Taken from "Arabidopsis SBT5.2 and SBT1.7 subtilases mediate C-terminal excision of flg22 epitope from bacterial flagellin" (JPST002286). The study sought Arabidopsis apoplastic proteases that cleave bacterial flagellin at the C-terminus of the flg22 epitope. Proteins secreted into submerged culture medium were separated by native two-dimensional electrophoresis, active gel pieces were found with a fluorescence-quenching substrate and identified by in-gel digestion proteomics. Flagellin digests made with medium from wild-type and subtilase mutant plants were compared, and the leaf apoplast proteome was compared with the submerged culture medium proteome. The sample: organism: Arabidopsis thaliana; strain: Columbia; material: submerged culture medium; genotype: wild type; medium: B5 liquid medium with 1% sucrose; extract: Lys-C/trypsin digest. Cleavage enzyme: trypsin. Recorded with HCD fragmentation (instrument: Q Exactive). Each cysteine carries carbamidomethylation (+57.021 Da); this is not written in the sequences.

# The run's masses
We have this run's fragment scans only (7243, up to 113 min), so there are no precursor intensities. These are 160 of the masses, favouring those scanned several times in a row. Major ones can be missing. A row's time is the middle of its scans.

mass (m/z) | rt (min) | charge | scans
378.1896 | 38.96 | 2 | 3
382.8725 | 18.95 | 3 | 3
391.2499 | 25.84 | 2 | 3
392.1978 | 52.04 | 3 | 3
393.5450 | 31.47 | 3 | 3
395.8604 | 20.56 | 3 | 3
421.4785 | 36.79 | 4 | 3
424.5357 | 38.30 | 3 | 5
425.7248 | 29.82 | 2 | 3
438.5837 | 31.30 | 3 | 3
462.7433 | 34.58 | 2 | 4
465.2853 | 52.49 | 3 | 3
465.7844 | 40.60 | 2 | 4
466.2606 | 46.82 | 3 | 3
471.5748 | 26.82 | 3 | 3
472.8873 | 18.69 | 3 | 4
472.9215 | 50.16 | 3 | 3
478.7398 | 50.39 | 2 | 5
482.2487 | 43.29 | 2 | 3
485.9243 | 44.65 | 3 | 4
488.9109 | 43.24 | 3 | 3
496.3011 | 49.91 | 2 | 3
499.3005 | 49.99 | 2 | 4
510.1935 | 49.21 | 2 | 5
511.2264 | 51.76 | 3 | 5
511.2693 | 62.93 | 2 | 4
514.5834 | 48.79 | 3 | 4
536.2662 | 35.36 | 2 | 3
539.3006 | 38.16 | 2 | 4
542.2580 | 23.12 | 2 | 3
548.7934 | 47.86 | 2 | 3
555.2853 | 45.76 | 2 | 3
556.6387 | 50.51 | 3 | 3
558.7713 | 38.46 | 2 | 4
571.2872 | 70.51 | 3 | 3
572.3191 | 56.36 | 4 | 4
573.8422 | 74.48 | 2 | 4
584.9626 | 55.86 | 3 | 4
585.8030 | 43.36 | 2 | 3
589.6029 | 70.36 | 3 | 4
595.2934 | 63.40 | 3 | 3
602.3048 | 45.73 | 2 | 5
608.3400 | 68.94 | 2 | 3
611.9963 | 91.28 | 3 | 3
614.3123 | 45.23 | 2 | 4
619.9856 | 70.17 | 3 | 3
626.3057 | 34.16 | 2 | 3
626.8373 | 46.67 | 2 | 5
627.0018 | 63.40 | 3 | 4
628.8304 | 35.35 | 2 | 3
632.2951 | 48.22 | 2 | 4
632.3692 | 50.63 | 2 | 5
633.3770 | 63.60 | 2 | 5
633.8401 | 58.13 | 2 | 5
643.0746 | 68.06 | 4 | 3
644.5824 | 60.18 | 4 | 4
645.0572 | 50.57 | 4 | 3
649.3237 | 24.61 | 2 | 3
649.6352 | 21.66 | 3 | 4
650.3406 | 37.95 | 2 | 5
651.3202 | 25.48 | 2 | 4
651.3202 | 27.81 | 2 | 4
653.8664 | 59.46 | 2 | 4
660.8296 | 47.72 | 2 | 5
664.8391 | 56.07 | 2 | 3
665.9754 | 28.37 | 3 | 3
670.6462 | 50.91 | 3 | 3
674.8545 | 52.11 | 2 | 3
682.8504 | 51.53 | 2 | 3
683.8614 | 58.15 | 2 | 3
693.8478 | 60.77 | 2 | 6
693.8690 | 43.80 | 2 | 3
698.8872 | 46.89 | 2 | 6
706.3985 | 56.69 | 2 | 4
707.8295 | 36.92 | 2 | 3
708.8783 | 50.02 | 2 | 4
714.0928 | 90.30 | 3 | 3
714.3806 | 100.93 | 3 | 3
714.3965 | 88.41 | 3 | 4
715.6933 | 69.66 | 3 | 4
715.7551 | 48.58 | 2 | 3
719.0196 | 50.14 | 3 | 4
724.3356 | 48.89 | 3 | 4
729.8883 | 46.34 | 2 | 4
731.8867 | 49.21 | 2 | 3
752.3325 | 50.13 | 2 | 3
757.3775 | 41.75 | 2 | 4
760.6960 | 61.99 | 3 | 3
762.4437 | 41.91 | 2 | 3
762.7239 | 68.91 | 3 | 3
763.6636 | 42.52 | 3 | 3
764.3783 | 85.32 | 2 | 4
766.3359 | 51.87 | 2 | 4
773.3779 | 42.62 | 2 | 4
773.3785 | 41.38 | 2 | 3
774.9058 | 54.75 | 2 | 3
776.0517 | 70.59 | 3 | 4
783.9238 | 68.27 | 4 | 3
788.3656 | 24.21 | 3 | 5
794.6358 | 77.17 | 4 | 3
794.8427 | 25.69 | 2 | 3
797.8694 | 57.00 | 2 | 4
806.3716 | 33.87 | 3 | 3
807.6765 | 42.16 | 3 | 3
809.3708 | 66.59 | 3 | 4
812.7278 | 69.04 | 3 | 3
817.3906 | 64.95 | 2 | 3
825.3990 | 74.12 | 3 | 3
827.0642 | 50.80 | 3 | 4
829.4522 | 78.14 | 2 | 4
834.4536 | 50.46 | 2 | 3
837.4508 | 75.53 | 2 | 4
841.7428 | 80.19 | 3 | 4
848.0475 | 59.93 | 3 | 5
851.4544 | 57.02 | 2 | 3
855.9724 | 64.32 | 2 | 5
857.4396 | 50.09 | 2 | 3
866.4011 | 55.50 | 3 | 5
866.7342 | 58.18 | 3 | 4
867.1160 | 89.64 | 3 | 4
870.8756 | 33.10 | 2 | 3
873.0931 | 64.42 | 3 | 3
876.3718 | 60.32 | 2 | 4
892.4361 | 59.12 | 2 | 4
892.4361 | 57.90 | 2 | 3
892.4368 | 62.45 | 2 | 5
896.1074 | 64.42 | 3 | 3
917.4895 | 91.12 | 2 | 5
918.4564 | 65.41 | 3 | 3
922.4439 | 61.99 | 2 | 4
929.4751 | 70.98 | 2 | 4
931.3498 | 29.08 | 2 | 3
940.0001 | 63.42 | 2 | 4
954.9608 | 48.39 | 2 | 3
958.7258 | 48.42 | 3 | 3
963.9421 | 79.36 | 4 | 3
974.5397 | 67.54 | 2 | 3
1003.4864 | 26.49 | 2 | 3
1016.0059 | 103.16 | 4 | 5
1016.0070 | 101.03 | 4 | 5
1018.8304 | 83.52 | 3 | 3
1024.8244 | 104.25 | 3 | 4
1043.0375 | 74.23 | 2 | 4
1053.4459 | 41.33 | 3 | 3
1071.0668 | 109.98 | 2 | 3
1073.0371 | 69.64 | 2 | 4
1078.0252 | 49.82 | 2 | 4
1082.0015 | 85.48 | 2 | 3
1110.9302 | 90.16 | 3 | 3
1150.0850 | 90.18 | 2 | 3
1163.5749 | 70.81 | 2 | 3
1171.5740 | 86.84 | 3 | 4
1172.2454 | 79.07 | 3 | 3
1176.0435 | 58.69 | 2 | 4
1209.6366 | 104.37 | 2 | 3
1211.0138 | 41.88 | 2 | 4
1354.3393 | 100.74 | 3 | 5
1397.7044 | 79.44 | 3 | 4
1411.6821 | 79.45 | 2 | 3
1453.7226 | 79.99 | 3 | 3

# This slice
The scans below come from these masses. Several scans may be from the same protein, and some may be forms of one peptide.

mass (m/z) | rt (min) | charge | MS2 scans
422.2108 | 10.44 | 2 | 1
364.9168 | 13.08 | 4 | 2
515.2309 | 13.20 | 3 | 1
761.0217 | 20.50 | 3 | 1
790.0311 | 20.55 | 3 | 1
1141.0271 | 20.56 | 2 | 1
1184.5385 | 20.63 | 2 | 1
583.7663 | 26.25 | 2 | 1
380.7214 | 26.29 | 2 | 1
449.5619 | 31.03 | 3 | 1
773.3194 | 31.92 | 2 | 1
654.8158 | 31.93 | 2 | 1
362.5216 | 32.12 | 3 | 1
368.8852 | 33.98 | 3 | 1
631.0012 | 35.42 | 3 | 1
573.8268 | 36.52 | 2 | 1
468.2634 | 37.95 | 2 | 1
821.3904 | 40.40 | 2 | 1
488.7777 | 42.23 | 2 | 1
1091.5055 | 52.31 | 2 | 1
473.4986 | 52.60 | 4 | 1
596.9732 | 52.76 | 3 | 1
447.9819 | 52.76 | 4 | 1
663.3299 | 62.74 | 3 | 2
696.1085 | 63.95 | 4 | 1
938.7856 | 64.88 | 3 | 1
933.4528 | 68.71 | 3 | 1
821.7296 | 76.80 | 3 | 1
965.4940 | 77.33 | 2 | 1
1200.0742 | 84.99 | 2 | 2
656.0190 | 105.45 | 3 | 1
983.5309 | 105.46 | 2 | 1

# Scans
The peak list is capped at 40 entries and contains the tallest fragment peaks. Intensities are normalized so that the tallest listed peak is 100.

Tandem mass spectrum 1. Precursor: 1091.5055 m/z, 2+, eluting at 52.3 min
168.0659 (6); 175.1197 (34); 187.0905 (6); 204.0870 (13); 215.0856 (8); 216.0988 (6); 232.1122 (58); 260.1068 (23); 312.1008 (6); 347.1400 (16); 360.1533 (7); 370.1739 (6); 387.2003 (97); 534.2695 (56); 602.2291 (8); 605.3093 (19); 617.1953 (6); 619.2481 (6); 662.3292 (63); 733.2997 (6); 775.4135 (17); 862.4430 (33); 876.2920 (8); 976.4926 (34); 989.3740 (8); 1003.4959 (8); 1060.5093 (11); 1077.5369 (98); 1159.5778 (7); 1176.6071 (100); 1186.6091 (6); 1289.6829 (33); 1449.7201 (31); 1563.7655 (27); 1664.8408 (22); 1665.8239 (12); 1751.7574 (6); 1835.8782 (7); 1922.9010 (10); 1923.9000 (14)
Proposed peptides:
  CVSGNTNCIVTNSLGAFPDR | almost certain, 99%
From: L-gulonolactone oxidase 5 (GULLO5, O81030, Arabidopsis thaliana)
Peaks accounted for:
y(1): 175.12
int. NT: 216.10
a(2): 232.11
b(2): 260.11
b(3): 347.14
int. SGNT: 360.15
y(3)-17: 370.17
y(3): 387.20
y(4): 534.27
b(6)-17: 602.23
y(5): 605.31
b(6): 619.25
y(6): 662.33
b(7): 733.30
y(7): 775.41
y(8): 862.44
y(9): 976.49
y(10)-17: 1060.51
y(10): 1077.54
y(11)-17: 1159.58
y(11): 1176.61
y(12): 1289.68
y(13): 1449.72
y(14): 1563.77
y(17): 1835.88
y(18): 1922.90
y(18) M+1: 1923.90

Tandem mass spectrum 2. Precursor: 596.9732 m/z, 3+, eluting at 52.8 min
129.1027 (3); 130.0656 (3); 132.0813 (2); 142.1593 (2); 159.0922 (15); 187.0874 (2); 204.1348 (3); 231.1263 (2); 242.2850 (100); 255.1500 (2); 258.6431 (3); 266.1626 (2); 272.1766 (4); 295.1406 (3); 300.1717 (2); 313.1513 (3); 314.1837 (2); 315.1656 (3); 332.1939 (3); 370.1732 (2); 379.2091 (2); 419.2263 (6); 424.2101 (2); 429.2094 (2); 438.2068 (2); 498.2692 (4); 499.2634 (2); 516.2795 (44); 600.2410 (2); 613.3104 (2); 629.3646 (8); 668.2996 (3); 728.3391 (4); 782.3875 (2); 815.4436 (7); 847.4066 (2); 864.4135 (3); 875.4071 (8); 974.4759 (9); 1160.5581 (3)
Proposed peptides:
  KHEFADFVWLPSQGK | almost certain, 99%
From: L-gulonolactone oxidase 5 (GULLO5, O81030, Arabidopsis thaliana)
Peaks accounted for:
y(1)-18: 129.10
imm W: 159.09
y(2): 204.13
y(5)(2+): 258.64
b(2): 266.16
int. WL-28: 272.18
int. PSQ-18: 295.14
int. WL: 300.17
int. PSQ: 313.15
y(3)-18: 314.18
y(3)-17: 315.17
y(3): 332.19
int. PSQG: 370.17
y(4): 419.23
b(7)(2+): 438.21
y(5)-18: 498.27
y(5): 516.28
b(5): 613.31
y(6): 629.36
b(6): 728.34
y(7): 815.44
a(7): 847.41
b(7): 875.41
b(8): 974.48
b(9): 1160.56

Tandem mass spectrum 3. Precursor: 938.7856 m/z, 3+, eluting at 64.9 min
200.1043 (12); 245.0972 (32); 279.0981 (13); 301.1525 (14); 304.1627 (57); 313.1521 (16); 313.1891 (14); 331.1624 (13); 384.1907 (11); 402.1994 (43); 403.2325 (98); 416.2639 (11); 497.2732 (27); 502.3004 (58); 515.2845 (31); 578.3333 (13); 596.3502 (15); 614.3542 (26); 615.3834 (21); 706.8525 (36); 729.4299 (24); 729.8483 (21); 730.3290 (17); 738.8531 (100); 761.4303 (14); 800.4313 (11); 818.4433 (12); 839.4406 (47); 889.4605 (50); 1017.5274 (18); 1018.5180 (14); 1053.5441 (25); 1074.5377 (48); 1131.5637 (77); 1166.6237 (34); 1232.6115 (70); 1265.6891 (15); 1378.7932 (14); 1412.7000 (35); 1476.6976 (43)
Proposed peptides:
  TTQALVFGIYDEPM[+15.9949]TGGQCNLVVER | almost certain, 99%
From: Profilin-2 (PRF2, Q42418, Arabidopsis thaliana)
Peaks accounted for:
int. QA: 200.10
int. PM[+15.9949]: 245.10
int. YD: 279.10
int. TQA: 301.15
y(2): 304.16
b(3)-18: 313.15
int. QAL: 313.19
b(3): 331.16
b(4)-18: 384.19
b(4): 402.20
y(3): 403.23
b(5)-18: 497.27
y(4): 502.30
b(5): 515.28
b(6): 614.35
y(5): 615.38
y(13)-64(2+): 706.85
y(6): 729.43
y(13)-18(2+): 729.85
y(13)(2+): 738.85
b(8)-18: 800.43
b(8): 818.44
y(7): 889.46
y(8): 1017.53
y(9): 1074.54
y(10): 1131.56
y(11): 1232.61
y(13)-64: 1412.70
y(13): 1476.70

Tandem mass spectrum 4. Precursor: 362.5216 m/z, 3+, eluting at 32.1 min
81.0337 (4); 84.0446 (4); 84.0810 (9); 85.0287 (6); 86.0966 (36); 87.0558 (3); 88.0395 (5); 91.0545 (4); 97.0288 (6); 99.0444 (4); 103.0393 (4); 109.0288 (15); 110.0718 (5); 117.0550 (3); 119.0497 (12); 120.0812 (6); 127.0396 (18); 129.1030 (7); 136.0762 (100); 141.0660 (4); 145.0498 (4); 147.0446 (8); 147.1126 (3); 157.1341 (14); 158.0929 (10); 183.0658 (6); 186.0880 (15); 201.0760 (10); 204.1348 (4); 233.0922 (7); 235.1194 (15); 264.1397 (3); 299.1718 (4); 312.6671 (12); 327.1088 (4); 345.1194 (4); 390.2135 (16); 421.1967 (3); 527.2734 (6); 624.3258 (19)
Proposed peptides:
  YNALPHWGK | almost certain, 99%
From: L-gulonolactone oxidase 5 (GULLO5, O81030, Arabidopsis thaliana) (or a close relative)
Peaks accounted for:
imm K-17: 84.08
imm L/I: 86.10
imm N: 87.06
imm H: 110.07
y(1)-18: 129.10
imm Y: 136.08
y(1): 147.11
int. NA-28: 158.09
int. NA: 186.09
y(2): 204.13
int. PH: 235.12
y(4)(2+): 264.14
int. NAL: 299.17
y(5)(2+): 312.67
y(3): 390.21
int. PHW: 421.20
y(4): 527.27
y(5): 624.33

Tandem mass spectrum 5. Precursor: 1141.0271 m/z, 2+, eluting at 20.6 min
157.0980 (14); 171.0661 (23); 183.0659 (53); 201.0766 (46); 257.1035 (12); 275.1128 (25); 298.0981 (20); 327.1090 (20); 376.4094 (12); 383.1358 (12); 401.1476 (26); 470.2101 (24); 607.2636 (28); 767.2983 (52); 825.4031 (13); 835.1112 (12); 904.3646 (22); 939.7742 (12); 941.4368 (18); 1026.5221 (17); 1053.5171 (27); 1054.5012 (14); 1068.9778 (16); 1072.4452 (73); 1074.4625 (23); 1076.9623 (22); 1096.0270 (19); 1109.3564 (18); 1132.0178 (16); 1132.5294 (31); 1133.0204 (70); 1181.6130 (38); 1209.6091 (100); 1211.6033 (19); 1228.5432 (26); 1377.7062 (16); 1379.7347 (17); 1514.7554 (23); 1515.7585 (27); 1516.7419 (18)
Proposed peptides:
  SPPVCAGRVEGVPAHCHCYK | highly likely, 90%
From: Defensin-like protein 206 (At3g59930, Q94JR6, Arabidopsis thaliana) (or a close relative)
Peaks accounted for:
a(2): 157.10
int. HC: 298.10
y(3): 470.21
y(4): 607.26
y(5): 767.30
b(8): 825.40
y(6): 904.36
b(10): 1053.52
y(8): 1072.45
precursor-18(2+): 1132.02
precursor-17(2+): 1132.53
a(12): 1181.61
b(12): 1209.61
y(10): 1228.54
b(14): 1377.71
b(15): 1514.76
b(15) M+1: 1515.76

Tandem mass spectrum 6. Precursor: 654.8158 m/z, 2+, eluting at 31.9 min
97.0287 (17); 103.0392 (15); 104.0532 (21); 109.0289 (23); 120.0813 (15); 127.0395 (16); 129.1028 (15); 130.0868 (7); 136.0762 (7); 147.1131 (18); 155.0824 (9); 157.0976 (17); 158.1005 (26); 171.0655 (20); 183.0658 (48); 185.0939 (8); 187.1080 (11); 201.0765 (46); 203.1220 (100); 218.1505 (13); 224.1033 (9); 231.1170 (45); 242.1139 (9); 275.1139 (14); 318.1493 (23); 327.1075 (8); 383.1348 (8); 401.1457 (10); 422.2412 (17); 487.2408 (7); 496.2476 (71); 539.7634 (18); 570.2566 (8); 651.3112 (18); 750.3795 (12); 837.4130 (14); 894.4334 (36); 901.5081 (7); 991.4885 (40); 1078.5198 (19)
Proposed peptides:
  MVSPGSVNDGFAK | almost certain, 99%
From: L-gulonolactone oxidase 5 (GULLO5, O81030, Arabidopsis thaliana)
Peaks accounted for:
imm M: 104.05
imm F: 120.08
y(1)-18: 129.10
y(1)-17: 130.09
y(1): 147.11
int. PG: 155.08
int. SP-28: 157.10
int. SP: 185.09
int. VS: 187.11
a(2): 203.12
y(2): 218.15
int. SPG-18: 224.10
b(2): 231.12
int. SPG: 242.11
b(3): 318.15
y(4): 422.24
y(10)-18(2+): 487.24
y(10)(2+): 496.25
y(11)(2+): 539.76
int. PGSVND: 570.26
y(6): 651.31
y(7): 750.38
y(8): 837.41
y(9): 894.43
y(10): 991.49
y(11): 1078.52

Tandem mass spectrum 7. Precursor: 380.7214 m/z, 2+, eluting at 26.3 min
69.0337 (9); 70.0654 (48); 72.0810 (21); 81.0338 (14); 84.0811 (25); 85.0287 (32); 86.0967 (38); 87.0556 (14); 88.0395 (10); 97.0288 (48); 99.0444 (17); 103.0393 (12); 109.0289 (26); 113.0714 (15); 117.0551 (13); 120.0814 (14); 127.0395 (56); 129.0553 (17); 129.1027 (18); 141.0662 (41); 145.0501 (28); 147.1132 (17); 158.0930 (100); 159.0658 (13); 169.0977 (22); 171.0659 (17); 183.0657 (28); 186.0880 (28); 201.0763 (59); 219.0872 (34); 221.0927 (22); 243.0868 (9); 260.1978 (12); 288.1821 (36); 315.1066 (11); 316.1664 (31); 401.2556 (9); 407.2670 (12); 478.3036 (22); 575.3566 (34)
Proposed peptides:
  NAPAFLK | almost certain, 99%
From: L-gulonolactone oxidase 5 (GULLO5, O81030, Arabidopsis thaliana) (or a close relative)
Peaks accounted for:
imm P: 70.07
imm K-17: 84.08
imm L/I: 86.10
a(1): 87.06
imm F: 120.08
y(1)-18: 129.10
y(1): 147.11
a(2): 158.09
b(2): 186.09
y(2): 260.20
y(5)(2+): 288.18
int. PAF: 316.17
y(3): 407.27
y(4): 478.30
y(5): 575.36

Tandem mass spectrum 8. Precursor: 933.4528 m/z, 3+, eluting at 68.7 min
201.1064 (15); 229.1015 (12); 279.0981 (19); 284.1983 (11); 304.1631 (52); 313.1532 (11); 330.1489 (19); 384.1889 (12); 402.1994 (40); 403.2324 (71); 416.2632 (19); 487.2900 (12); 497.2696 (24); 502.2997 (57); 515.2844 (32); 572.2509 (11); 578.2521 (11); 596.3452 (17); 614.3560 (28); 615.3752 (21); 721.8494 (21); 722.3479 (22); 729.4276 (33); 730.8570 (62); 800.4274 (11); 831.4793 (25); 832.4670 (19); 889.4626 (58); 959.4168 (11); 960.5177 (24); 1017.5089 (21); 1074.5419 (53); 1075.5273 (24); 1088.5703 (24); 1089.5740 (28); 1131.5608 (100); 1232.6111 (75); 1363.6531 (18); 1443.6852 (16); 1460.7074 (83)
Against scan 3, the neutral mass is about 16.00 Da lighter. Recurring here: scan 3's y(3), y(4), y(6), y(7), y(8), y(9), y(10) and y(11). Moved by the same mass, divided by the ion's charge: scan 3's y(13) to 1460.71, y(13)(2+) to 730.86.
Proposed peptides:
  TTQALVFGIYDEPMTGGQCNLVVER | almost certain, 99%
From: Profilin-2 (PRF2, Q42418, Arabidopsis thaliana)
Peaks accounted for:
int. PM-28: 201.11
int. PM: 229.10
int. YD: 279.10
int. ALV: 284.20
y(2): 304.16
b(3)-18: 313.15
int. PMT: 330.15
b(4)-18: 384.19
b(4): 402.20
y(3): 403.23
a(5): 487.29
b(5)-18: 497.27
y(4): 502.30
b(5): 515.28
int. PMTGGQ: 572.25
b(6)-18: 596.35
b(6): 614.36
y(13)-18(2+): 721.85
y(13)-17(2+): 722.35
y(6): 729.43
y(13)(2+): 730.86
b(8)-18: 800.43
y(7): 889.46
y(8): 1017.51
y(9): 1074.54
y(10): 1131.56
y(11): 1232.61
y(12): 1363.65
y(13)-17: 1443.69
y(13): 1460.71

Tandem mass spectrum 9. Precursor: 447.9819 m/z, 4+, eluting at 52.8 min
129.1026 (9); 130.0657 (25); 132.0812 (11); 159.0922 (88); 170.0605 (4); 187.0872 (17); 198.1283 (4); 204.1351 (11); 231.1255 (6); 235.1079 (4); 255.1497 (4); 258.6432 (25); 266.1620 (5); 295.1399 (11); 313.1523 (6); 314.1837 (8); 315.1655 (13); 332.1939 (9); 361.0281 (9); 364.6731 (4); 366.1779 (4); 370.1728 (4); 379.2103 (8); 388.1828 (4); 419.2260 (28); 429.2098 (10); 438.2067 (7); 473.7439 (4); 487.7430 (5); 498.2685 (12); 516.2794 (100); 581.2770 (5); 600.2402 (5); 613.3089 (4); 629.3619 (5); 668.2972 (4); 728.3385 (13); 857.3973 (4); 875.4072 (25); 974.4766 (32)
Same neutral mass as scan 2, in a different charge state and at about the same time. Recurring here: scan 2's b(7)(2+), b(8), y(2), y(3), y(4), y(5), y(5)(2+) and y(6).
Proposed peptides:
  KHEFADFVWLPSQGK | almost certain, 99%
From: L-gulonolactone oxidase 5 (GULLO5, O81030, Arabidopsis thaliana)
Peaks accounted for:
y(1)-18: 129.10
imm W: 159.09
y(2): 204.14
y(5)(2+): 258.64
b(2): 266.16
int. PSQ-18: 295.14
int. PSQ: 313.15
y(3)-18: 314.18
y(3)-17: 315.17
y(3): 332.19
b(6)(2+): 364.67
int. PSQG: 370.17
y(4): 419.23
b(7)(2+): 438.21
b(8)(2+): 487.74
y(5)-18: 498.27
y(5): 516.28
b(5): 613.31
y(6): 629.36
b(6): 728.34
b(7)-18: 857.40
b(7): 875.41
b(8): 974.48

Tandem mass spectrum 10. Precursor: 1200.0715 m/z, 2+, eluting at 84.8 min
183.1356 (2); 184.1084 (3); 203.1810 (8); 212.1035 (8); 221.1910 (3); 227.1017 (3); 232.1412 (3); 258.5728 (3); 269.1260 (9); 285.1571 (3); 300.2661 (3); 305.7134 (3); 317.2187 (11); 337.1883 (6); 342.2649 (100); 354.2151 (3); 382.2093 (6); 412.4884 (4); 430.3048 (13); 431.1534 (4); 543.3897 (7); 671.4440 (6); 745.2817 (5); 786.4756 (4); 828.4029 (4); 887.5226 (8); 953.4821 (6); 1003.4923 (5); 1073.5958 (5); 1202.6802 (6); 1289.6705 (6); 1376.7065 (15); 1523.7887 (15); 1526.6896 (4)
Proposed peptides:
  ESYDPNGLFSSEWTDQILGIK | almost certain, 99%
From: L-gulonolactone oxidase 5 (GULLO5, O81030, Arabidopsis thaliana)
Peaks accounted for:
int. PNG: 269.13
int. NGL: 285.16
y(3): 317.22
int. PNGL: 382.21
y(4): 430.30
y(5): 543.39
y(6): 671.44
b(7)-18: 745.28
y(7): 786.48
y(8): 887.52
y(9): 1073.60
y(11): 1289.67
y(12): 1376.71
y(13): 1523.79

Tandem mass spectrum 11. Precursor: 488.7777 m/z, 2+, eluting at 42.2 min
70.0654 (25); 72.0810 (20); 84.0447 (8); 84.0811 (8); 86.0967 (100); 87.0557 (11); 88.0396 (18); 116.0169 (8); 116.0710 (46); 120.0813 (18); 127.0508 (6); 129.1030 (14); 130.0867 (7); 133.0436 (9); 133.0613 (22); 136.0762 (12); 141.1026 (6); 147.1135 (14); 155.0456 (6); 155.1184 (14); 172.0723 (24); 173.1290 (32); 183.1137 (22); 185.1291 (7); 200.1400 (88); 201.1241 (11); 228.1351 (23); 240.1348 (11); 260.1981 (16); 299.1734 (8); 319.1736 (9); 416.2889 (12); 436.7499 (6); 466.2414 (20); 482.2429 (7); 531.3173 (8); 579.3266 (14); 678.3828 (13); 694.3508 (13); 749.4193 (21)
Proposed peptides:
  NLAFDGVIK | almost certain, 99%
From: L-gulonolactone oxidase 5 (GULLO5, O81030, Arabidopsis thaliana) (or a close relative)
Peaks accounted for:
imm V: 72.08
imm K-17: 84.08
imm L/I: 86.10
a(1): 87.06
imm D: 88.04
imm F: 120.08
y(1)-18: 129.10
y(1)-17: 130.09
y(1): 147.11
int. LA: 185.13
a(2): 200.14
b(2): 228.14
y(2): 260.20
b(3): 299.17
y(4): 416.29
y(5): 531.32
y(6): 678.38
y(7): 749.42
Probable second peptide in the scan: GNLDIFSGR (2+, m/z 489.75): b(2) 172.07, y(3) 319.17, y(4) 466.24, y(5) 579.33, y(6) 694.35

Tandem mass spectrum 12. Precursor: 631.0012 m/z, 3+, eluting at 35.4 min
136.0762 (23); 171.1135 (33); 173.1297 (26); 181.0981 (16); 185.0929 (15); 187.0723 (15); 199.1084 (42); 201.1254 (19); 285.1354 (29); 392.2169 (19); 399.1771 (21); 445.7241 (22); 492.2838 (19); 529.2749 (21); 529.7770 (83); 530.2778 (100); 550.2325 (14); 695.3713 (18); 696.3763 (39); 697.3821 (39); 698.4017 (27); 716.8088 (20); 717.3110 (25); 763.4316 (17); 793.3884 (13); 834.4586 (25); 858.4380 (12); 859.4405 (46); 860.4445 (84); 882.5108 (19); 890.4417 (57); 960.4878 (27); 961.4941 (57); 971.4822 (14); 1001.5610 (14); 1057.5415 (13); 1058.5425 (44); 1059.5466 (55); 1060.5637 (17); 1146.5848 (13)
Proposed peptides:
  IRVLSETTTPNEFNAAK | about even, 60%
From: L-gulonolactone oxidase 5 (GULLO5, O81030, Arabidopsis thaliana), if the peptide is right
Peaks accounted for:
y(2)-17: 201.13
y(8)(2+): 445.72
b(9)-18(2+): 492.28
y(7): 793.39
b(8)-18: 882.51
y(8): 890.44
b(9): 1001.56

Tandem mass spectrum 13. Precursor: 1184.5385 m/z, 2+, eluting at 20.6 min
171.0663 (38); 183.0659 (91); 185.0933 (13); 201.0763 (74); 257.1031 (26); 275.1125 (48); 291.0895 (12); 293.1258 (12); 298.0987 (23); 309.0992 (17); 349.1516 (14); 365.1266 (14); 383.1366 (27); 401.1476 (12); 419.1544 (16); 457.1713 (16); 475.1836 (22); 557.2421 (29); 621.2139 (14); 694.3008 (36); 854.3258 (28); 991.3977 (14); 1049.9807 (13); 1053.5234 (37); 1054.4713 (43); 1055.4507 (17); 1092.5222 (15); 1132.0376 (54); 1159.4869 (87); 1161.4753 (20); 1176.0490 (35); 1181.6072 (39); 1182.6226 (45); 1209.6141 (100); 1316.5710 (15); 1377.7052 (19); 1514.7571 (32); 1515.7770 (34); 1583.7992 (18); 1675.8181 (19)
Relative to scan 5, this peptide measures about 87.02 Da heavier. Shared peaks include that scan's b(10), b(12), b(14) and b(15). Shifted by that mass: scan 5's y(3) to 557.24 (y(4) here), y(4) to 694.30 (y(5) here), y(5) to 854.33 (y(6) here), y(6) to 991.40 (y(7) here), y(8) to 1159.49 (y(9) here).
Proposed peptides:
  SPPVCAGRVEGVPAHCHCYKS | highly likely, 90%
From: Defensin-like protein 206 (At3g59930, Q94JR6, Arabidopsis thaliana) (or a close relative)
Peaks accounted for:
b(2): 185.09
int. HC: 298.10
y(4): 557.24
y(5): 694.30
y(6): 854.33
y(7): 991.40
b(10): 1053.52
b(11)-18: 1092.52
b(20)(2+): 1132.04
y(9): 1159.49
precursor-17(2+): 1176.05
b(12): 1209.61
b(14): 1377.71
b(15): 1514.76

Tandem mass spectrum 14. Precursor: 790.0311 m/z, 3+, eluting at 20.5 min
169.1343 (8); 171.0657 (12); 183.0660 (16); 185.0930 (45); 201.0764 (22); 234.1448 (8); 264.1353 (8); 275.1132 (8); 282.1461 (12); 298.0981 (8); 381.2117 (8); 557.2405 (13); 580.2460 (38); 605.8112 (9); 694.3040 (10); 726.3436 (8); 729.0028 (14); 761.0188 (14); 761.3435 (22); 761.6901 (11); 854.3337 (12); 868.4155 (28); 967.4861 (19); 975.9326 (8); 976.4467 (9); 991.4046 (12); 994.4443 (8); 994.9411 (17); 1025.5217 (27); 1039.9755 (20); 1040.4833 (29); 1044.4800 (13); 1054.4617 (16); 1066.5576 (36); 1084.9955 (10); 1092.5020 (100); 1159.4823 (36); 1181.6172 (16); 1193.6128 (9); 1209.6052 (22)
Same neutral mass as scan 13, at another charge and at about the same time. Shared peaks include scan 13's b(2), b(12), y(4), y(5), y(6), y(7) and y(9).
Proposed peptides:
  SPPVCAGRVEGVPAHCHCYKS | highly likely, 90%
From: Defensin-like protein 206 (At3g59930, Q94JR6, Arabidopsis thaliana) (or a close relative)
Peaks accounted for:
b(2): 185.09
y(2): 234.14
b(3)-18: 264.14
b(3): 282.15
int. HC: 298.10
b(4): 381.21
y(4): 557.24
y(9)(2+): 580.25
y(5): 694.30
y(20)(3+): 761.02
y(6): 854.33
y(7): 991.40
y(17)(2+): 994.44
y(17)(2+) M+1: 994.94
y(19)(2+): 1092.50
y(9): 1159.48
a(12): 1181.62
b(12): 1209.61

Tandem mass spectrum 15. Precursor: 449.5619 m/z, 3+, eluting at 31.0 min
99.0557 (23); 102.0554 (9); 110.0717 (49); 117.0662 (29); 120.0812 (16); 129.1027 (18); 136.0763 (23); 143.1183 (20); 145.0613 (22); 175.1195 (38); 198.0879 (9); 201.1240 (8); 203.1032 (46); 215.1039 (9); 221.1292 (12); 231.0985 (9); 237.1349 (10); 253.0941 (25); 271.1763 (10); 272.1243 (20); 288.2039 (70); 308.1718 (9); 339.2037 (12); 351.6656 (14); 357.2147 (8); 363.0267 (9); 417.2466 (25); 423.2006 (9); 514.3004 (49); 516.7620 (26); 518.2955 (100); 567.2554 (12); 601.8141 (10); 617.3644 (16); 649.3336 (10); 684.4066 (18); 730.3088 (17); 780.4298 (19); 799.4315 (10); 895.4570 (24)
Proposed peptides:
  GSAVHDYVTEIR | almost certain, 99%
From: L-gulonolactone oxidase 5 (GULLO5, O81030, Arabidopsis thaliana) (or a close relative)
Peaks accounted for:
imm E: 102.06
imm H: 110.07
a(2): 117.07
imm Y: 136.08
b(2): 145.06
y(1): 175.12
b(3)-18: 198.09
int. VT: 201.12
int. TE-28: 203.10
int. TE: 231.10
int. VH: 237.13
int. HD: 253.09
y(2)-17: 271.18
y(2): 288.20
int. AVH: 308.17
y(3): 417.25
int. AVHD: 423.20
y(8)(2+): 516.76
y(4): 518.30
b(6): 567.26
y(10)(2+): 601.81
y(5): 617.36
y(6): 780.43
y(7): 895.46

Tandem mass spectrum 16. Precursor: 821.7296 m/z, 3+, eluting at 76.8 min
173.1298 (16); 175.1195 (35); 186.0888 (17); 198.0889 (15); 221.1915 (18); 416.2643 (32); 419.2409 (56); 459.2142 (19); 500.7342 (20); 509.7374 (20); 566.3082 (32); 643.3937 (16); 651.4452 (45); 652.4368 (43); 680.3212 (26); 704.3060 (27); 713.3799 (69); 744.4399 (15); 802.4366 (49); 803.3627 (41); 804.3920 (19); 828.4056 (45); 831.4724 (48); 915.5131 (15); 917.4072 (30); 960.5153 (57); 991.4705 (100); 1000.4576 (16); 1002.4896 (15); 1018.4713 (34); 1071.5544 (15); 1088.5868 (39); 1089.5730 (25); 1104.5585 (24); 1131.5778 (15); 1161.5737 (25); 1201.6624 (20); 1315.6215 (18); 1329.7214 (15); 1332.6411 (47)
Proposed peptides:
  M[+15.9949]DDRVAVNTLGNGLYDFFPFR | almost certain, 99%
From: L-gulonolactone oxidase 5 (GULLO5, O81030, Arabidopsis thaliana)
Peaks accounted for:
y(1): 175.12
y(3): 419.24
b(8)(2+): 459.21
b(9)-18(2+): 500.73
b(9)(2+): 509.74
y(4): 566.31
b(13)(2+): 680.32
b(6): 704.31
y(5): 713.38
y(6): 828.41
b(8): 917.41
y(7): 991.47
b(9)-18: 1000.46
b(9): 1018.47
y(8): 1104.56
y(9): 1161.57
y(11)-17: 1315.62
y(11): 1332.64

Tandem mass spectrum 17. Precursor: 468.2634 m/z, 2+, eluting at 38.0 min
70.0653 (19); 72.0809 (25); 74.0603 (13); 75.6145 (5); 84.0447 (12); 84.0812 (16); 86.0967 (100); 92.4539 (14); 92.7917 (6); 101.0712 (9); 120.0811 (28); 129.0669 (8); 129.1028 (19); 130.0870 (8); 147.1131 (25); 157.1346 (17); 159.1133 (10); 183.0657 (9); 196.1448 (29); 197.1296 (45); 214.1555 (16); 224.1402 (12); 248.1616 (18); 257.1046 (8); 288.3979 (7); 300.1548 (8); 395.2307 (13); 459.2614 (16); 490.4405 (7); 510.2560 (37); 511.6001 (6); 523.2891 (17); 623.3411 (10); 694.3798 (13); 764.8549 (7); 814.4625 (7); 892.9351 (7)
Proposed peptides:
  QLAIDFTK | almost certain, 99%
From: Protein STRUBBELIG-RECEPTOR FAMILY 7 (SRF7, Q9LUL4, Arabidopsis thaliana)
Peaks accounted for:
imm T: 74.06
imm Q-17: 84.04
imm K-17: 84.08
imm L/I: 86.10
a(1): 101.07
imm F: 120.08
y(1)-18: 129.10
y(1)-17: 130.09
y(1): 147.11
a(2): 214.16
b(2)-18: 224.14
y(2): 248.16
int. AID: 300.15
y(3): 395.23
precursor-18(2+): 459.26
y(4): 510.26
b(5)-18: 523.29
y(5): 623.34
y(6): 694.38

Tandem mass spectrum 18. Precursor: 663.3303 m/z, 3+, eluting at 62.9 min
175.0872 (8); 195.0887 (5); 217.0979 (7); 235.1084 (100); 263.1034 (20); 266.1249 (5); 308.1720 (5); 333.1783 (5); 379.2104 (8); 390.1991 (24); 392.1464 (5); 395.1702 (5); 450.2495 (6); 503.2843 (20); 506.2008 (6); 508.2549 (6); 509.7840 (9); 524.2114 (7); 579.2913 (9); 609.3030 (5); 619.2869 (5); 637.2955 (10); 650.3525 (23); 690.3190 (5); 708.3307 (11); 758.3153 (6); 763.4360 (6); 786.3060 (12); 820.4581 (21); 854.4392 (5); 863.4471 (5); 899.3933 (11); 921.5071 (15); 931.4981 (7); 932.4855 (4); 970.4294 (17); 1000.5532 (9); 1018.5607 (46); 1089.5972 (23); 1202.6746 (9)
Proposed peptides:
  DFEEAGHLAPTGLFLGGEK | almost certain, 99%
From: Profilin-2 (PRF2, Q42418, Arabidopsis thaliana)
Peaks accounted for:
int. GH: 195.09
a(2): 235.11
b(2): 263.10
int. AGH: 266.12
int. GHL: 308.17
y(3): 333.18
int. AGHL: 379.21
y(4): 390.20
b(3): 392.15
int. EAGH: 395.17
y(5): 503.28
y(10)(2+): 509.78
y(6): 650.35
a(7): 758.32
y(7): 763.44
b(7): 786.31
y(8): 820.46
y(17)-18(2+): 854.44
y(17)(2+): 863.45
b(8): 899.39
y(9): 921.51
b(9): 970.43
y(10)-18: 1000.55
y(10): 1018.56
y(11): 1089.60
y(12): 1202.67

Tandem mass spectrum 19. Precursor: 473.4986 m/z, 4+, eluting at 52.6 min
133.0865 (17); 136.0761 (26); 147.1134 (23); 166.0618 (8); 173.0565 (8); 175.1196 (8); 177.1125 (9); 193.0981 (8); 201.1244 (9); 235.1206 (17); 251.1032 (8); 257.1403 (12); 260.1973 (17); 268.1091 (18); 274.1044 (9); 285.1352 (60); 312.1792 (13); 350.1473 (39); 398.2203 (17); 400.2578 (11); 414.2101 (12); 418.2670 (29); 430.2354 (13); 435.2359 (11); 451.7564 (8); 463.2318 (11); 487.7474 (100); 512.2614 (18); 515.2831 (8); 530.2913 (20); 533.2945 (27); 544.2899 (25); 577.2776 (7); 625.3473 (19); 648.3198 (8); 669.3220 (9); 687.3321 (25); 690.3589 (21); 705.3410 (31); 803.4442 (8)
Proposed peptides:
  FHLNIPHDIVGDDGTLK | almost certain, 99%
From: Proline-rich protein 2 (PRP2, Q9SKP9, Arabidopsis thaliana)
Peaks accounted for:
y(1): 147.11
int. GD: 173.06
y(4)-17(2+): 201.12
int. PH: 235.12
a(2): 257.14
y(2): 260.20
int. DGT: 274.10
b(2): 285.14
int. PHD: 350.15
b(3): 398.22
y(4)-18: 400.26
y(4): 418.27
b(7)(2+): 430.24
int. IPHD: 463.23
b(8)(2+): 487.75
b(4): 512.26
y(5)-18: 515.28
y(5): 533.29
b(9)(2+): 544.29
b(5): 625.35
y(6): 648.32
y(7)-18: 687.33
y(13)(2+): 690.36
y(7): 705.34

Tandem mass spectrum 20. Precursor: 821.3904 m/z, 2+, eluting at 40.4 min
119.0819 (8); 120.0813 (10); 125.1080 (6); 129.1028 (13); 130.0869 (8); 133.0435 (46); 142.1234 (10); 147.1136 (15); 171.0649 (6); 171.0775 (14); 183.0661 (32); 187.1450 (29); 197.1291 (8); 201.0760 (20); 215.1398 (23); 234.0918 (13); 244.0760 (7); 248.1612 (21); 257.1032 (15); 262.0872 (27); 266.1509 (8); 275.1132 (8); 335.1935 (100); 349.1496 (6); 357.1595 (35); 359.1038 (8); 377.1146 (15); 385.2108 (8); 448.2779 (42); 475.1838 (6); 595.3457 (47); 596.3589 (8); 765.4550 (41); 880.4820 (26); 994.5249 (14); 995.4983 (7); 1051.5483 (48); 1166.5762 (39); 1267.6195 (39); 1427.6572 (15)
Proposed peptides:
  LTCTDGNDGLFISTK | almost certain, 99%
From: L-gulonolactone oxidase 5 (GULLO5, O81030, Arabidopsis thaliana)
Peaks accounted for:
imm F: 120.08
y(1)-18: 129.10
y(1)-17: 130.09
imm C(cam): 133.04
y(1): 147.11
a(2): 187.15
b(2)-18: 197.13
b(2): 215.14
int. TC-28: 234.09
int. TC-18: 244.08
y(2): 248.16
int. TC: 262.09
y(3): 335.19
b(3)-18: 357.16
int. CTD-18: 359.10
int. CTD: 377.11
y(4): 448.28
y(5): 595.35
y(7): 765.46
y(8): 880.48
y(9): 994.52
y(10): 1051.55
y(11): 1166.58
y(12): 1267.62
y(13): 1427.66

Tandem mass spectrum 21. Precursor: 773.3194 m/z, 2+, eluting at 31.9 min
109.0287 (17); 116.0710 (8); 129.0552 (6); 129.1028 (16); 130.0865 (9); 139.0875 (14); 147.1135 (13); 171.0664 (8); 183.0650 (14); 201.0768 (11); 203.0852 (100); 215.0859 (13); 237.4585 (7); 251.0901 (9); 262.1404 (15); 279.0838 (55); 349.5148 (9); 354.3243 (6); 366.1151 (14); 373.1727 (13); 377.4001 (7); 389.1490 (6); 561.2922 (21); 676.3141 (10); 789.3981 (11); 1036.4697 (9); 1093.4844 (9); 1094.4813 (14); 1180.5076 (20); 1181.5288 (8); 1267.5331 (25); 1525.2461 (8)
Proposed peptides:
  MM[+15.9949]SSGSCLDGLEDK | about even, 50%
  M[+15.9949]MSSGSCLDGLEDK | about even, 40%
The peaks do not settle the modification site.
From: L-gulonolactone oxidase 5 (GULLO5, O81030, Arabidopsis thaliana)
Peaks accounted for (best match):
y(1)-18: 129.10
y(1)-17: 130.09
y(1): 147.11
b(2)-64: 215.09
a(2): 251.09
y(2): 262.14
b(2): 279.08
b(3): 366.12
y(3)-18: 373.17
b(4)-64: 389.15
y(5): 561.29
y(6): 676.31
y(7): 789.40
y(9): 1036.47
y(10): 1093.48
y(11): 1180.51
y(12): 1267.53

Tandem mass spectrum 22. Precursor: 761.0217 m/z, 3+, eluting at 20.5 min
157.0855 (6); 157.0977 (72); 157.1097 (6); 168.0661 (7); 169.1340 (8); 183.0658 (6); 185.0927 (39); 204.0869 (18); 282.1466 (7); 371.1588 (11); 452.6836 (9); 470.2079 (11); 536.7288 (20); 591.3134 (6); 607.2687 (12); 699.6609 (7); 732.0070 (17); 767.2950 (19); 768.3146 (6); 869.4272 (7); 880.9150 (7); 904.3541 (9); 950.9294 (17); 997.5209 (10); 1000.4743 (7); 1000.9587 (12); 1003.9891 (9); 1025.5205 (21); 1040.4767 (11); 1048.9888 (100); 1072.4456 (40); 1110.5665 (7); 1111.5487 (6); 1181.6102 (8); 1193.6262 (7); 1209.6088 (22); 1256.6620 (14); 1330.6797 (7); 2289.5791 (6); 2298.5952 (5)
The same neutral mass as scan 5, in a different charge state and at about the same time. The peaks in common include that scan's b(12), y(3), y(4), y(5), y(6) and y(8).
Proposed peptides:
  SPPVCAGRVEGVPAHCHCYK | highly likely, 90%
From: Defensin-like protein 206 (At3g59930, Q94JR6, Arabidopsis thaliana) (or a close relative)
Peaks accounted for:
a(2): 157.10
b(2): 185.09
b(3): 282.15
y(6)(2+): 452.68
y(3): 470.21
y(8)(2+): 536.73
y(4): 607.27
y(18)(3+): 699.66
y(19)(3+): 732.01
y(5): 767.30
y(6): 904.35
y(16)(2+): 950.93
y(18)-17(2+): 1040.48
y(18)(2+): 1048.99
y(8): 1072.45
a(12): 1181.61
b(12): 1209.61

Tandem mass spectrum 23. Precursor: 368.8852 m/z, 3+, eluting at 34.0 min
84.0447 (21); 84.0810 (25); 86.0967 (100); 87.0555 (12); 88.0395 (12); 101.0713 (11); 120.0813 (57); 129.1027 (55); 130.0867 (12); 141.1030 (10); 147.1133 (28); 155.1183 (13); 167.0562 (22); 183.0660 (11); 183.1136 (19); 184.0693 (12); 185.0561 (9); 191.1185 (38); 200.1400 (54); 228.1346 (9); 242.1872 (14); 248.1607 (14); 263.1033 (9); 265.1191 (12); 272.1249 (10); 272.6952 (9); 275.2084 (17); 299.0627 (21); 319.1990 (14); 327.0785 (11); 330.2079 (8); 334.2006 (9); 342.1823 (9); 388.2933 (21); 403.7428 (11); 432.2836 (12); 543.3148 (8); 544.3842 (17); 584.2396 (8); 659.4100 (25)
Relative to scan 11, this peptide measures about 128.09 Da heavier. Shared peaks include that scan's b(2) and y(1). Shifted by that mass: scan 11's y(2) to 388.29 (y(3) here), y(4) to 544.38 (y(5) here), y(5) to 659.41 (y(6) here).
Proposed peptides:
  NLAFDGVIKK | almost certain, 99%
From: L-gulonolactone oxidase 5 (GULLO5, O81030, Arabidopsis thaliana) (or a close relative)
Peaks accounted for:
imm K-17: 84.08
imm L/I: 86.10
a(1): 87.06
imm D: 88.04
imm F: 120.08
y(1)-18: 129.10
y(1)-17: 130.09
y(1): 147.11
a(2): 200.14
b(2): 228.13
int. IK: 242.19
int. FD: 263.10
int. DGV: 272.12
y(5)(2+): 272.70
y(2): 275.21
y(6)(2+): 330.21
y(3): 388.29
y(7)(2+): 403.74
y(5): 544.38
y(6): 659.41

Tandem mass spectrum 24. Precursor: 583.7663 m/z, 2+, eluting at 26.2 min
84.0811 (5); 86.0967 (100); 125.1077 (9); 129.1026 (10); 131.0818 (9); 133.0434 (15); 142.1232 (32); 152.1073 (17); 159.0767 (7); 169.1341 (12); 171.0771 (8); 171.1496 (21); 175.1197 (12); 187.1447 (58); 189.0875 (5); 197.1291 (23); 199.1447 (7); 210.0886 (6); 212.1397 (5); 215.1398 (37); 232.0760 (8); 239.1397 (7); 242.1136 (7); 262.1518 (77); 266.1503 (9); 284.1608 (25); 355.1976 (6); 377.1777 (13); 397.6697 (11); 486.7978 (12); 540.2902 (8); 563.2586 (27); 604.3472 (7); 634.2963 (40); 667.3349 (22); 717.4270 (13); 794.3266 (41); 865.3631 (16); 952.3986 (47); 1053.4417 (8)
Proposed peptides:
  LTSACAWDSR | almost certain, 99%
From: L-gulonolactone oxidase 5 (GULLO5, O81030, Arabidopsis thaliana)
Peaks accounted for:
imm L/I: 86.10
int. SA-28: 131.08
imm C(cam): 133.04
int. SA: 159.08
int. TS-18: 171.08
y(1): 175.12
a(2): 187.14
int. TS: 189.09
b(2)-18: 197.13
b(2): 215.14
int. AC: 232.08
y(2): 262.15
b(3)-18: 284.16
b(4)-18: 355.20
y(3): 377.18
y(6)(2+): 397.67
y(4): 563.26
y(5): 634.30
y(6): 794.33
y(7): 865.36
y(8): 952.40
y(9): 1053.44

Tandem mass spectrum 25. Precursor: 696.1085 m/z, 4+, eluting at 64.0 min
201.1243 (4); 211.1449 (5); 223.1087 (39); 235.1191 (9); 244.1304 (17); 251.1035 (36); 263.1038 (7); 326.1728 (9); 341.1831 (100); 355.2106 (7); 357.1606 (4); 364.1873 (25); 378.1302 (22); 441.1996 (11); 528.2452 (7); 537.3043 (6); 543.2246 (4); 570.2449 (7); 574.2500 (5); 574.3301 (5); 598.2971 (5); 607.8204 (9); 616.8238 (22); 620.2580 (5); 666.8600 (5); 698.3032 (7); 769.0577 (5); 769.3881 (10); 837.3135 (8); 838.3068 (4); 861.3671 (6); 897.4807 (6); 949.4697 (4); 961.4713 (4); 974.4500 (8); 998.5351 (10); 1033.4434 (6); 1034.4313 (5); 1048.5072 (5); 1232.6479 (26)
Proposed peptides:
  SYILPLDDEQYLVPHTSLVQDAHK | highly likely, 90%
From: Glycerophosphodiester phosphodiesterase GDPDL1 (GDPDL1, Q7Y208, Arabidopsis thaliana)
Peaks accounted for:
a(2): 223.11
b(2): 251.10
int. PLD: 326.17
y(3): 355.21
b(3): 364.19
int. PLDD: 441.20
int. PLDDE: 570.24
b(5): 574.33
y(5): 598.30
y(11)-18(2+): 607.82
y(11)(2+): 616.82
int. PLDDEQ: 698.30
y(20)(3+): 769.06
y(20)(3+) M+1: 769.39
y(8): 897.48
y(9): 998.54
y(11): 1232.65

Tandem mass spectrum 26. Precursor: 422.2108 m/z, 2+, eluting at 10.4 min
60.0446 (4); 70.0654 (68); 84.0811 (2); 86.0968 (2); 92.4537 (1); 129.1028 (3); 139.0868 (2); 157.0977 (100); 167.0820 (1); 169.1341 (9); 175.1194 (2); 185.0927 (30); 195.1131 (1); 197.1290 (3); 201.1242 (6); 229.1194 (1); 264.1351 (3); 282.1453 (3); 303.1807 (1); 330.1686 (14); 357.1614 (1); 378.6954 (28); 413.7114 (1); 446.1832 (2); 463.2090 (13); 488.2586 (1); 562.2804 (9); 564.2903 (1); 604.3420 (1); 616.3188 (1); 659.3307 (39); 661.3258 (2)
Relative to scan 22, this peptide measures about 1437.64 Da lighter. The peaks in common include scan 22's b(2) and b(3). Shifted by that mass, divided by the ion's charge: that scan's y(18)(2+) to 330.17 (y(6)(2+) here).
Proposed peptides:
  SPPVCAGR | almost certain, 99%
From: Defensin-like protein 206 (At3g59930, Q94JR6, Arabidopsis thaliana) (or a close relative)
Peaks accounted for:
a(1): 60.04
imm P: 70.07
a(2): 157.10
b(2)-18: 167.08
int. PV-28: 169.13
y(1): 175.12
b(2): 185.09
int. PP: 195.11
int. PV: 197.13
b(3)-18: 264.14
b(3): 282.15
y(3): 303.18
y(6)(2+): 330.17
int. PVC: 357.16
y(7)(2+): 378.70
y(4)-17: 446.18
y(4): 463.21
y(5): 562.28
y(6): 659.33

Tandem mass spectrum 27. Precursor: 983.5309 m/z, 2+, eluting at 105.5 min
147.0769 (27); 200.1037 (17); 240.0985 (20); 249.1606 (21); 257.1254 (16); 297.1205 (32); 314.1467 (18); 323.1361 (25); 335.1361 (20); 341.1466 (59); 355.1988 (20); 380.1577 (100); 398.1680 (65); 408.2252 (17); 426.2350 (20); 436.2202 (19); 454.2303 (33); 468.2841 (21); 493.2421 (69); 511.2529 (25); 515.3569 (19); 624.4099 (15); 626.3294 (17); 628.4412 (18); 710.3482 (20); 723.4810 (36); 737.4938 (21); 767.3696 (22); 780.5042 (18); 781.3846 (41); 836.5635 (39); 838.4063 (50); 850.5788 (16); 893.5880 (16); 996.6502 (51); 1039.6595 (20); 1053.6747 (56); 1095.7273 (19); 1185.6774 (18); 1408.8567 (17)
Proposed peptides:
  LYEDFIEEIEQIALLK | about even, 60%
From: L-gulonolactone oxidase 5 (GULLO5, O81030, Arabidopsis thaliana), if the peptide is right
Peaks accounted for:
a(2): 249.16
b(6): 781.38
y(10): 1185.68

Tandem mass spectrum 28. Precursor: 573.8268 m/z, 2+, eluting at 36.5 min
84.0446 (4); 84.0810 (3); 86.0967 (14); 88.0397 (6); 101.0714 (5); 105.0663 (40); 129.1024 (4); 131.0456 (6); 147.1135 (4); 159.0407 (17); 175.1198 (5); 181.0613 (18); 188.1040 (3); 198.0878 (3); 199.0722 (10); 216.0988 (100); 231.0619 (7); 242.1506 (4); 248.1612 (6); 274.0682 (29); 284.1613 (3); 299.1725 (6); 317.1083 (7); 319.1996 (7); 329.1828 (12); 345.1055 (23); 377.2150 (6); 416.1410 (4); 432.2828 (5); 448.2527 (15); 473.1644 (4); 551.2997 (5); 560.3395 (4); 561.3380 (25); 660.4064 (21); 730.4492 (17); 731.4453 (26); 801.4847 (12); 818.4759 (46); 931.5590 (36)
Proposed peptides:
  SQLSAVLATTR | almost certain, 99%
From: L-gulonolactone oxidase 5 (GULLO5, O81030, Arabidopsis thaliana)
Peaks accounted for:
imm Q-17: 84.04
imm L/I: 86.10
imm Q: 101.07
y(1): 175.12
a(2): 188.10
b(2)-18: 198.09
b(2)-17: 199.07
b(2): 216.10
int. QL: 242.15
b(3): 329.18
y(3): 377.22
y(4): 448.25
y(5): 561.34
y(6): 660.41
y(7): 731.45
y(8): 818.48
y(9): 931.56

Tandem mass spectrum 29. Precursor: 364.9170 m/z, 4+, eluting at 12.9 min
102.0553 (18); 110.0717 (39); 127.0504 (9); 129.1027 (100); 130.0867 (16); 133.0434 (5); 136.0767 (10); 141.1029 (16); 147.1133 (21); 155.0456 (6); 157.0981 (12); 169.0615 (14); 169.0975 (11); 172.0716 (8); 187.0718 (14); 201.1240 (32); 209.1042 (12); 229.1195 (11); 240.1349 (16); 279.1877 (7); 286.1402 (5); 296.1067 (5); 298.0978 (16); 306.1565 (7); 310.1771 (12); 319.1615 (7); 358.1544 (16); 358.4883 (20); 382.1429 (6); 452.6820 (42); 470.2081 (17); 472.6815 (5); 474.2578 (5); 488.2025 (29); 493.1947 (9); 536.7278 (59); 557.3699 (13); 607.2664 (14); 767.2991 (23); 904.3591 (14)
Relative to scan 5, this peptide measures about 824.40 Da lighter. The peaks in common include scan 5's y(3), y(4), y(5) and y(6). Moved by the same mass: that scan's b(10) to 229.12 (b(2) here).
Proposed peptides:
  VEGVPAHCHCYK | almost certain, 99%
From: Defensin-like protein 206 (At3g59930, Q94JR6, Arabidopsis thaliana) (or a close relative)
Peaks accounted for:
imm E: 102.06
imm H: 110.07
y(1)-18: 129.10
y(1)-17: 130.09
imm C(cam): 133.04
imm Y: 136.08
int. PA-28: 141.10
y(1): 147.11
int. GV: 157.10
int. EG-18: 169.06
int. PA: 169.10
int. EG: 187.07
a(2): 201.12
int. AH: 209.10
b(2): 229.12
b(3): 286.14
int. HC: 298.10
int. PAH: 306.16
y(2): 310.18
y(8)(3+): 358.15
y(8)(3+) M+1: 358.49
y(6)(2+): 452.68
y(3): 470.21
y(7)(2+): 488.20
y(8)(2+): 536.73
y(4): 607.27
y(5): 767.30
y(6): 904.36

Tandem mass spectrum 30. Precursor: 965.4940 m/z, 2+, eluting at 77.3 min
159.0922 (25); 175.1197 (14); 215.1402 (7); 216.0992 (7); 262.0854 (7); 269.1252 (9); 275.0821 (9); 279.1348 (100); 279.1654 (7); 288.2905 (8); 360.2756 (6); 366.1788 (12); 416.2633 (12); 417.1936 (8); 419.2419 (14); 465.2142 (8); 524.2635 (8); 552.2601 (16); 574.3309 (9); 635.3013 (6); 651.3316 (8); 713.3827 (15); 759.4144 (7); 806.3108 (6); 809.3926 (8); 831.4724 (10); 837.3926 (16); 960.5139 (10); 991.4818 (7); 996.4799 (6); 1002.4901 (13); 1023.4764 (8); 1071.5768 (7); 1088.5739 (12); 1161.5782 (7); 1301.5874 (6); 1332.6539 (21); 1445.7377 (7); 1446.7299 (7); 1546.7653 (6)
Compared with scan 16, the neutral mass is about 533.19 Da lighter. Recurring here: that scan's y(1), y(3), y(5), y(7), y(9) and y(11).
Proposed peptides:
  VAVNTLGNGLYDFFPFR | almost certain, 99%
From: L-gulonolactone oxidase 5 (GULLO5, O81030, Arabidopsis thaliana)
Peaks accounted for:
y(1): 175.12
y(3): 419.24
y(5): 713.38
y(7): 991.48
y(9): 1161.58
y(11): 1332.65
y(12): 1445.74
y(12) M+1: 1446.73
y(13): 1546.77

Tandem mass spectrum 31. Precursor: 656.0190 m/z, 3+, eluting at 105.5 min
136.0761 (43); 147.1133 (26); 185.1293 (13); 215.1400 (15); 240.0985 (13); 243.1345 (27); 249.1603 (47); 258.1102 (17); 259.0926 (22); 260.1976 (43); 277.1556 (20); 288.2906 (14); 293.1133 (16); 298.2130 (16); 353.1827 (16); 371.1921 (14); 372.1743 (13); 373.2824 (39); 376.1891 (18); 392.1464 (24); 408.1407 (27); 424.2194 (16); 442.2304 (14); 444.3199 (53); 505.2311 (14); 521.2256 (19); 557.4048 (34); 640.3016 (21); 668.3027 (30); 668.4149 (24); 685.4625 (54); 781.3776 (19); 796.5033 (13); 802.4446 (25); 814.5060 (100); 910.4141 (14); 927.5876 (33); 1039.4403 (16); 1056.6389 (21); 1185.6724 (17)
Proposed peptides:
  LYEDFIEEIEQIALLK | almost certain, 99%
From: L-gulonolactone oxidase 5 (GULLO5, O81030, Arabidopsis thaliana)
Peaks accounted for:
imm Y: 136.08
y(1): 147.11
int. IA: 185.13
int. IE-28: 215.14
int. EQ-18: 240.10
int. IE: 243.13
a(2): 249.16
int. EQ: 258.11
int. EE: 259.09
y(2): 260.20
b(2): 277.16
int. YE: 293.11
int. IAL: 298.21
int. IEQ-18: 353.18
int. IEQ: 371.19
y(3): 373.28
int. DFI: 376.19
int. EDF: 392.15
int. YED: 408.14
int. EQIA: 442.23
y(4): 444.32
int. EDFI: 505.23
b(4): 521.23
y(5): 557.40
y(6): 685.46
b(6): 781.38
y(7): 814.51
b(7): 910.41
y(8): 927.59
y(9): 1056.64
y(10): 1185.67

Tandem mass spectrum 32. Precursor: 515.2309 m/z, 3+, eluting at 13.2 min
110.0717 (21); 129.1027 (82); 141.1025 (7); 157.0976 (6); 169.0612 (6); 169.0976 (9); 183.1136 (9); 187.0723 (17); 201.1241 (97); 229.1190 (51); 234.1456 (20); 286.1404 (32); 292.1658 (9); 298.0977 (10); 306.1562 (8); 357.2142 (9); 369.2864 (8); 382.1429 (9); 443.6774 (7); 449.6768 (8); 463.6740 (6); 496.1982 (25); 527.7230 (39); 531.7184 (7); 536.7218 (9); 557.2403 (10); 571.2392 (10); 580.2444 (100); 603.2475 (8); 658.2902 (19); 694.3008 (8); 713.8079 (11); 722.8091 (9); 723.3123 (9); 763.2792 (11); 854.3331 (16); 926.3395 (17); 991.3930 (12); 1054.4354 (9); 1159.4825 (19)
Against scan 29, the neutral mass is about 87.03 Da heavier. Shared peaks include that scan's b(2) and b(3). Moved by the same mass: that scan's y(1) to 234.15 (y(2) here), y(3) to 557.24 (y(4) here), y(4) to 694.30 (y(5) here), y(5) to 854.33 (y(6) here), y(6) to 991.39 (y(7) here).
Proposed peptides:
  VEGVPAHCHCYKS | almost certain, 99%
From: Defensin-like protein 206 (At3g59930, Q94JR6, Arabidopsis thaliana) (or a close relative)
Peaks accounted for:
imm H: 110.07
int. GV-28: 129.10
int. PA-28: 141.10
int. GV: 157.10
int. EG-18: 169.06
int. PA: 169.10
int. EG: 187.07
a(2): 201.12
b(2): 229.12
y(2): 234.15
b(3): 286.14
int. YK: 292.17
int. HC: 298.10
int. PAH: 306.16
y(7)(2+): 496.20
y(8)(2+): 531.72
y(4): 557.24
y(9)-18(2+): 571.24
y(9)(2+): 580.24
int. PAHCH: 603.25
y(11)(2+): 658.29
y(5): 694.30
y(12)-18(2+): 713.81
y(12)(2+): 722.81
y(12)(2+) M+1: 723.31
int. PAHCHC: 763.28
y(6): 854.33
y(7): 991.39
y(9): 1159.48

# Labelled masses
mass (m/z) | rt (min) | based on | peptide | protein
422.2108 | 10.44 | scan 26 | SPPVCAGR | At3g59930 (or a close relative)
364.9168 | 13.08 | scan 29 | VEGVPAHCHCYK | At3g59930 (or a close relative)
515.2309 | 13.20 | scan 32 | VEGVPAHCHCYKS | At3g59930 (or a close relative)
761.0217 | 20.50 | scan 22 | SPPVCAGRVEGVPAHCHCYK | At3g59930 (or a close relative)
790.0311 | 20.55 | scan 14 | SPPVCAGRVEGVPAHCHCYKS | At3g59930 (or a close relative)
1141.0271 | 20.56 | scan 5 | SPPVCAGRVEGVPAHCHCYK | At3g59930 (or a close relative)
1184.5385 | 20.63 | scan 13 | SPPVCAGRVEGVPAHCHCYKS | At3g59930 (or a close relative)
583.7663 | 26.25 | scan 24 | LTSACAWDSR | GULLO5
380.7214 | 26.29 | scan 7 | NAPAFLK | GULLO5 (or a close relative)
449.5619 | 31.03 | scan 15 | GSAVHDYVTEIR | GULLO5 (or a close relative)
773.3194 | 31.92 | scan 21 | MM[+15.9949]SSGSCLDGLEDK (site uncertain) | GULLO5
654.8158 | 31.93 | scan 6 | MVSPGSVNDGFAK | GULLO5
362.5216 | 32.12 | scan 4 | YNALPHWGK | GULLO5 (or a close relative)
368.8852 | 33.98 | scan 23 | NLAFDGVIKK | GULLO5 (or a close relative)
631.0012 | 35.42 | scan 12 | IRVLSETTTPNEFNAAK (uncertain) | GULLO5, if the peptide is right
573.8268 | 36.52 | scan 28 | SQLSAVLATTR | GULLO5
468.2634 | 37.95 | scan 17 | QLAIDFTK | SRF7
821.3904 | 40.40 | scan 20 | LTCTDGNDGLFISTK | GULLO5
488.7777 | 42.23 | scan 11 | NLAFDGVIK | GULLO5 (or a close relative)
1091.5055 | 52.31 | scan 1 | CVSGNTNCIVTNSLGAFPDR | GULLO5
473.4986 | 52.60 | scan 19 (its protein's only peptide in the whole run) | FHLNIPHDIVGDDGTLK | PRP2 (rests on one peptide)
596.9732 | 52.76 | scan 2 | KHEFADFVWLPSQGK | GULLO5
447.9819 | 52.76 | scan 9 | KHEFADFVWLPSQGK | GULLO5
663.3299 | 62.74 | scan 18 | DFEEAGHLAPTGLFLGGEK | PRF2
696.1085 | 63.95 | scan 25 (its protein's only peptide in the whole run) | SYILPLDDEQYLVPHTSLVQDAHK | GDPDL1 (rests on one peptide)
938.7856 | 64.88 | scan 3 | TTQALVFGIYDEPM[+15.9949]TGGQCNLVVER | PRF2
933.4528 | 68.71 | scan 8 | TTQALVFGIYDEPMTGGQCNLVVER | PRF2
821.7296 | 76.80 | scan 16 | M[+15.9949]DDRVAVNTLGNGLYDFFPFR | GULLO5
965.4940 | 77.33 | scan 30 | VAVNTLGNGLYDFFPFR | GULLO5
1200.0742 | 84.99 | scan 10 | ESYDPNGLFSSEWTDQILGIK | GULLO5
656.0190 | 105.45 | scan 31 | LYEDFIEEIEQIALLK | GULLO5
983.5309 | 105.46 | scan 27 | LYEDFIEEIEQIALLK (uncertain) | GULLO5, if the peptide is right

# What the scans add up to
- Scans 1, 2, 4, 6, 7, 9, 10, 11, 15, 16, 20, 21, 23, 24, 28, 30 and 31: 16 peptides of L-gulonolactone oxidase 5 (GULLO5, O81030, Arabidopsis thaliana). These scans cover residues 40-59, 103-117, 182-206, 267-281, 286-317, 369-392, 473-497, 500-509, 512-518 and 521-541 of its 590 residues. 5 of the peptides could also come from a close relative. Scans 12 and 27 may belong here too.
- Scans 3, 8 and 18: 2 peptides of Profilin-2 (PRF2, Q42418, Arabidopsis thaliana). These scans cover residues 53-71 and 97-121 of its 131 residues.
- Scans 5, 13, 14, 22, 26, 29 and 32: 5 peptides of Defensin-like protein 206 (At3g59930, Q94JR6, Arabidopsis thaliana). These scans cover residues 60-80 of its 80 residues. Each could also come from a close relative.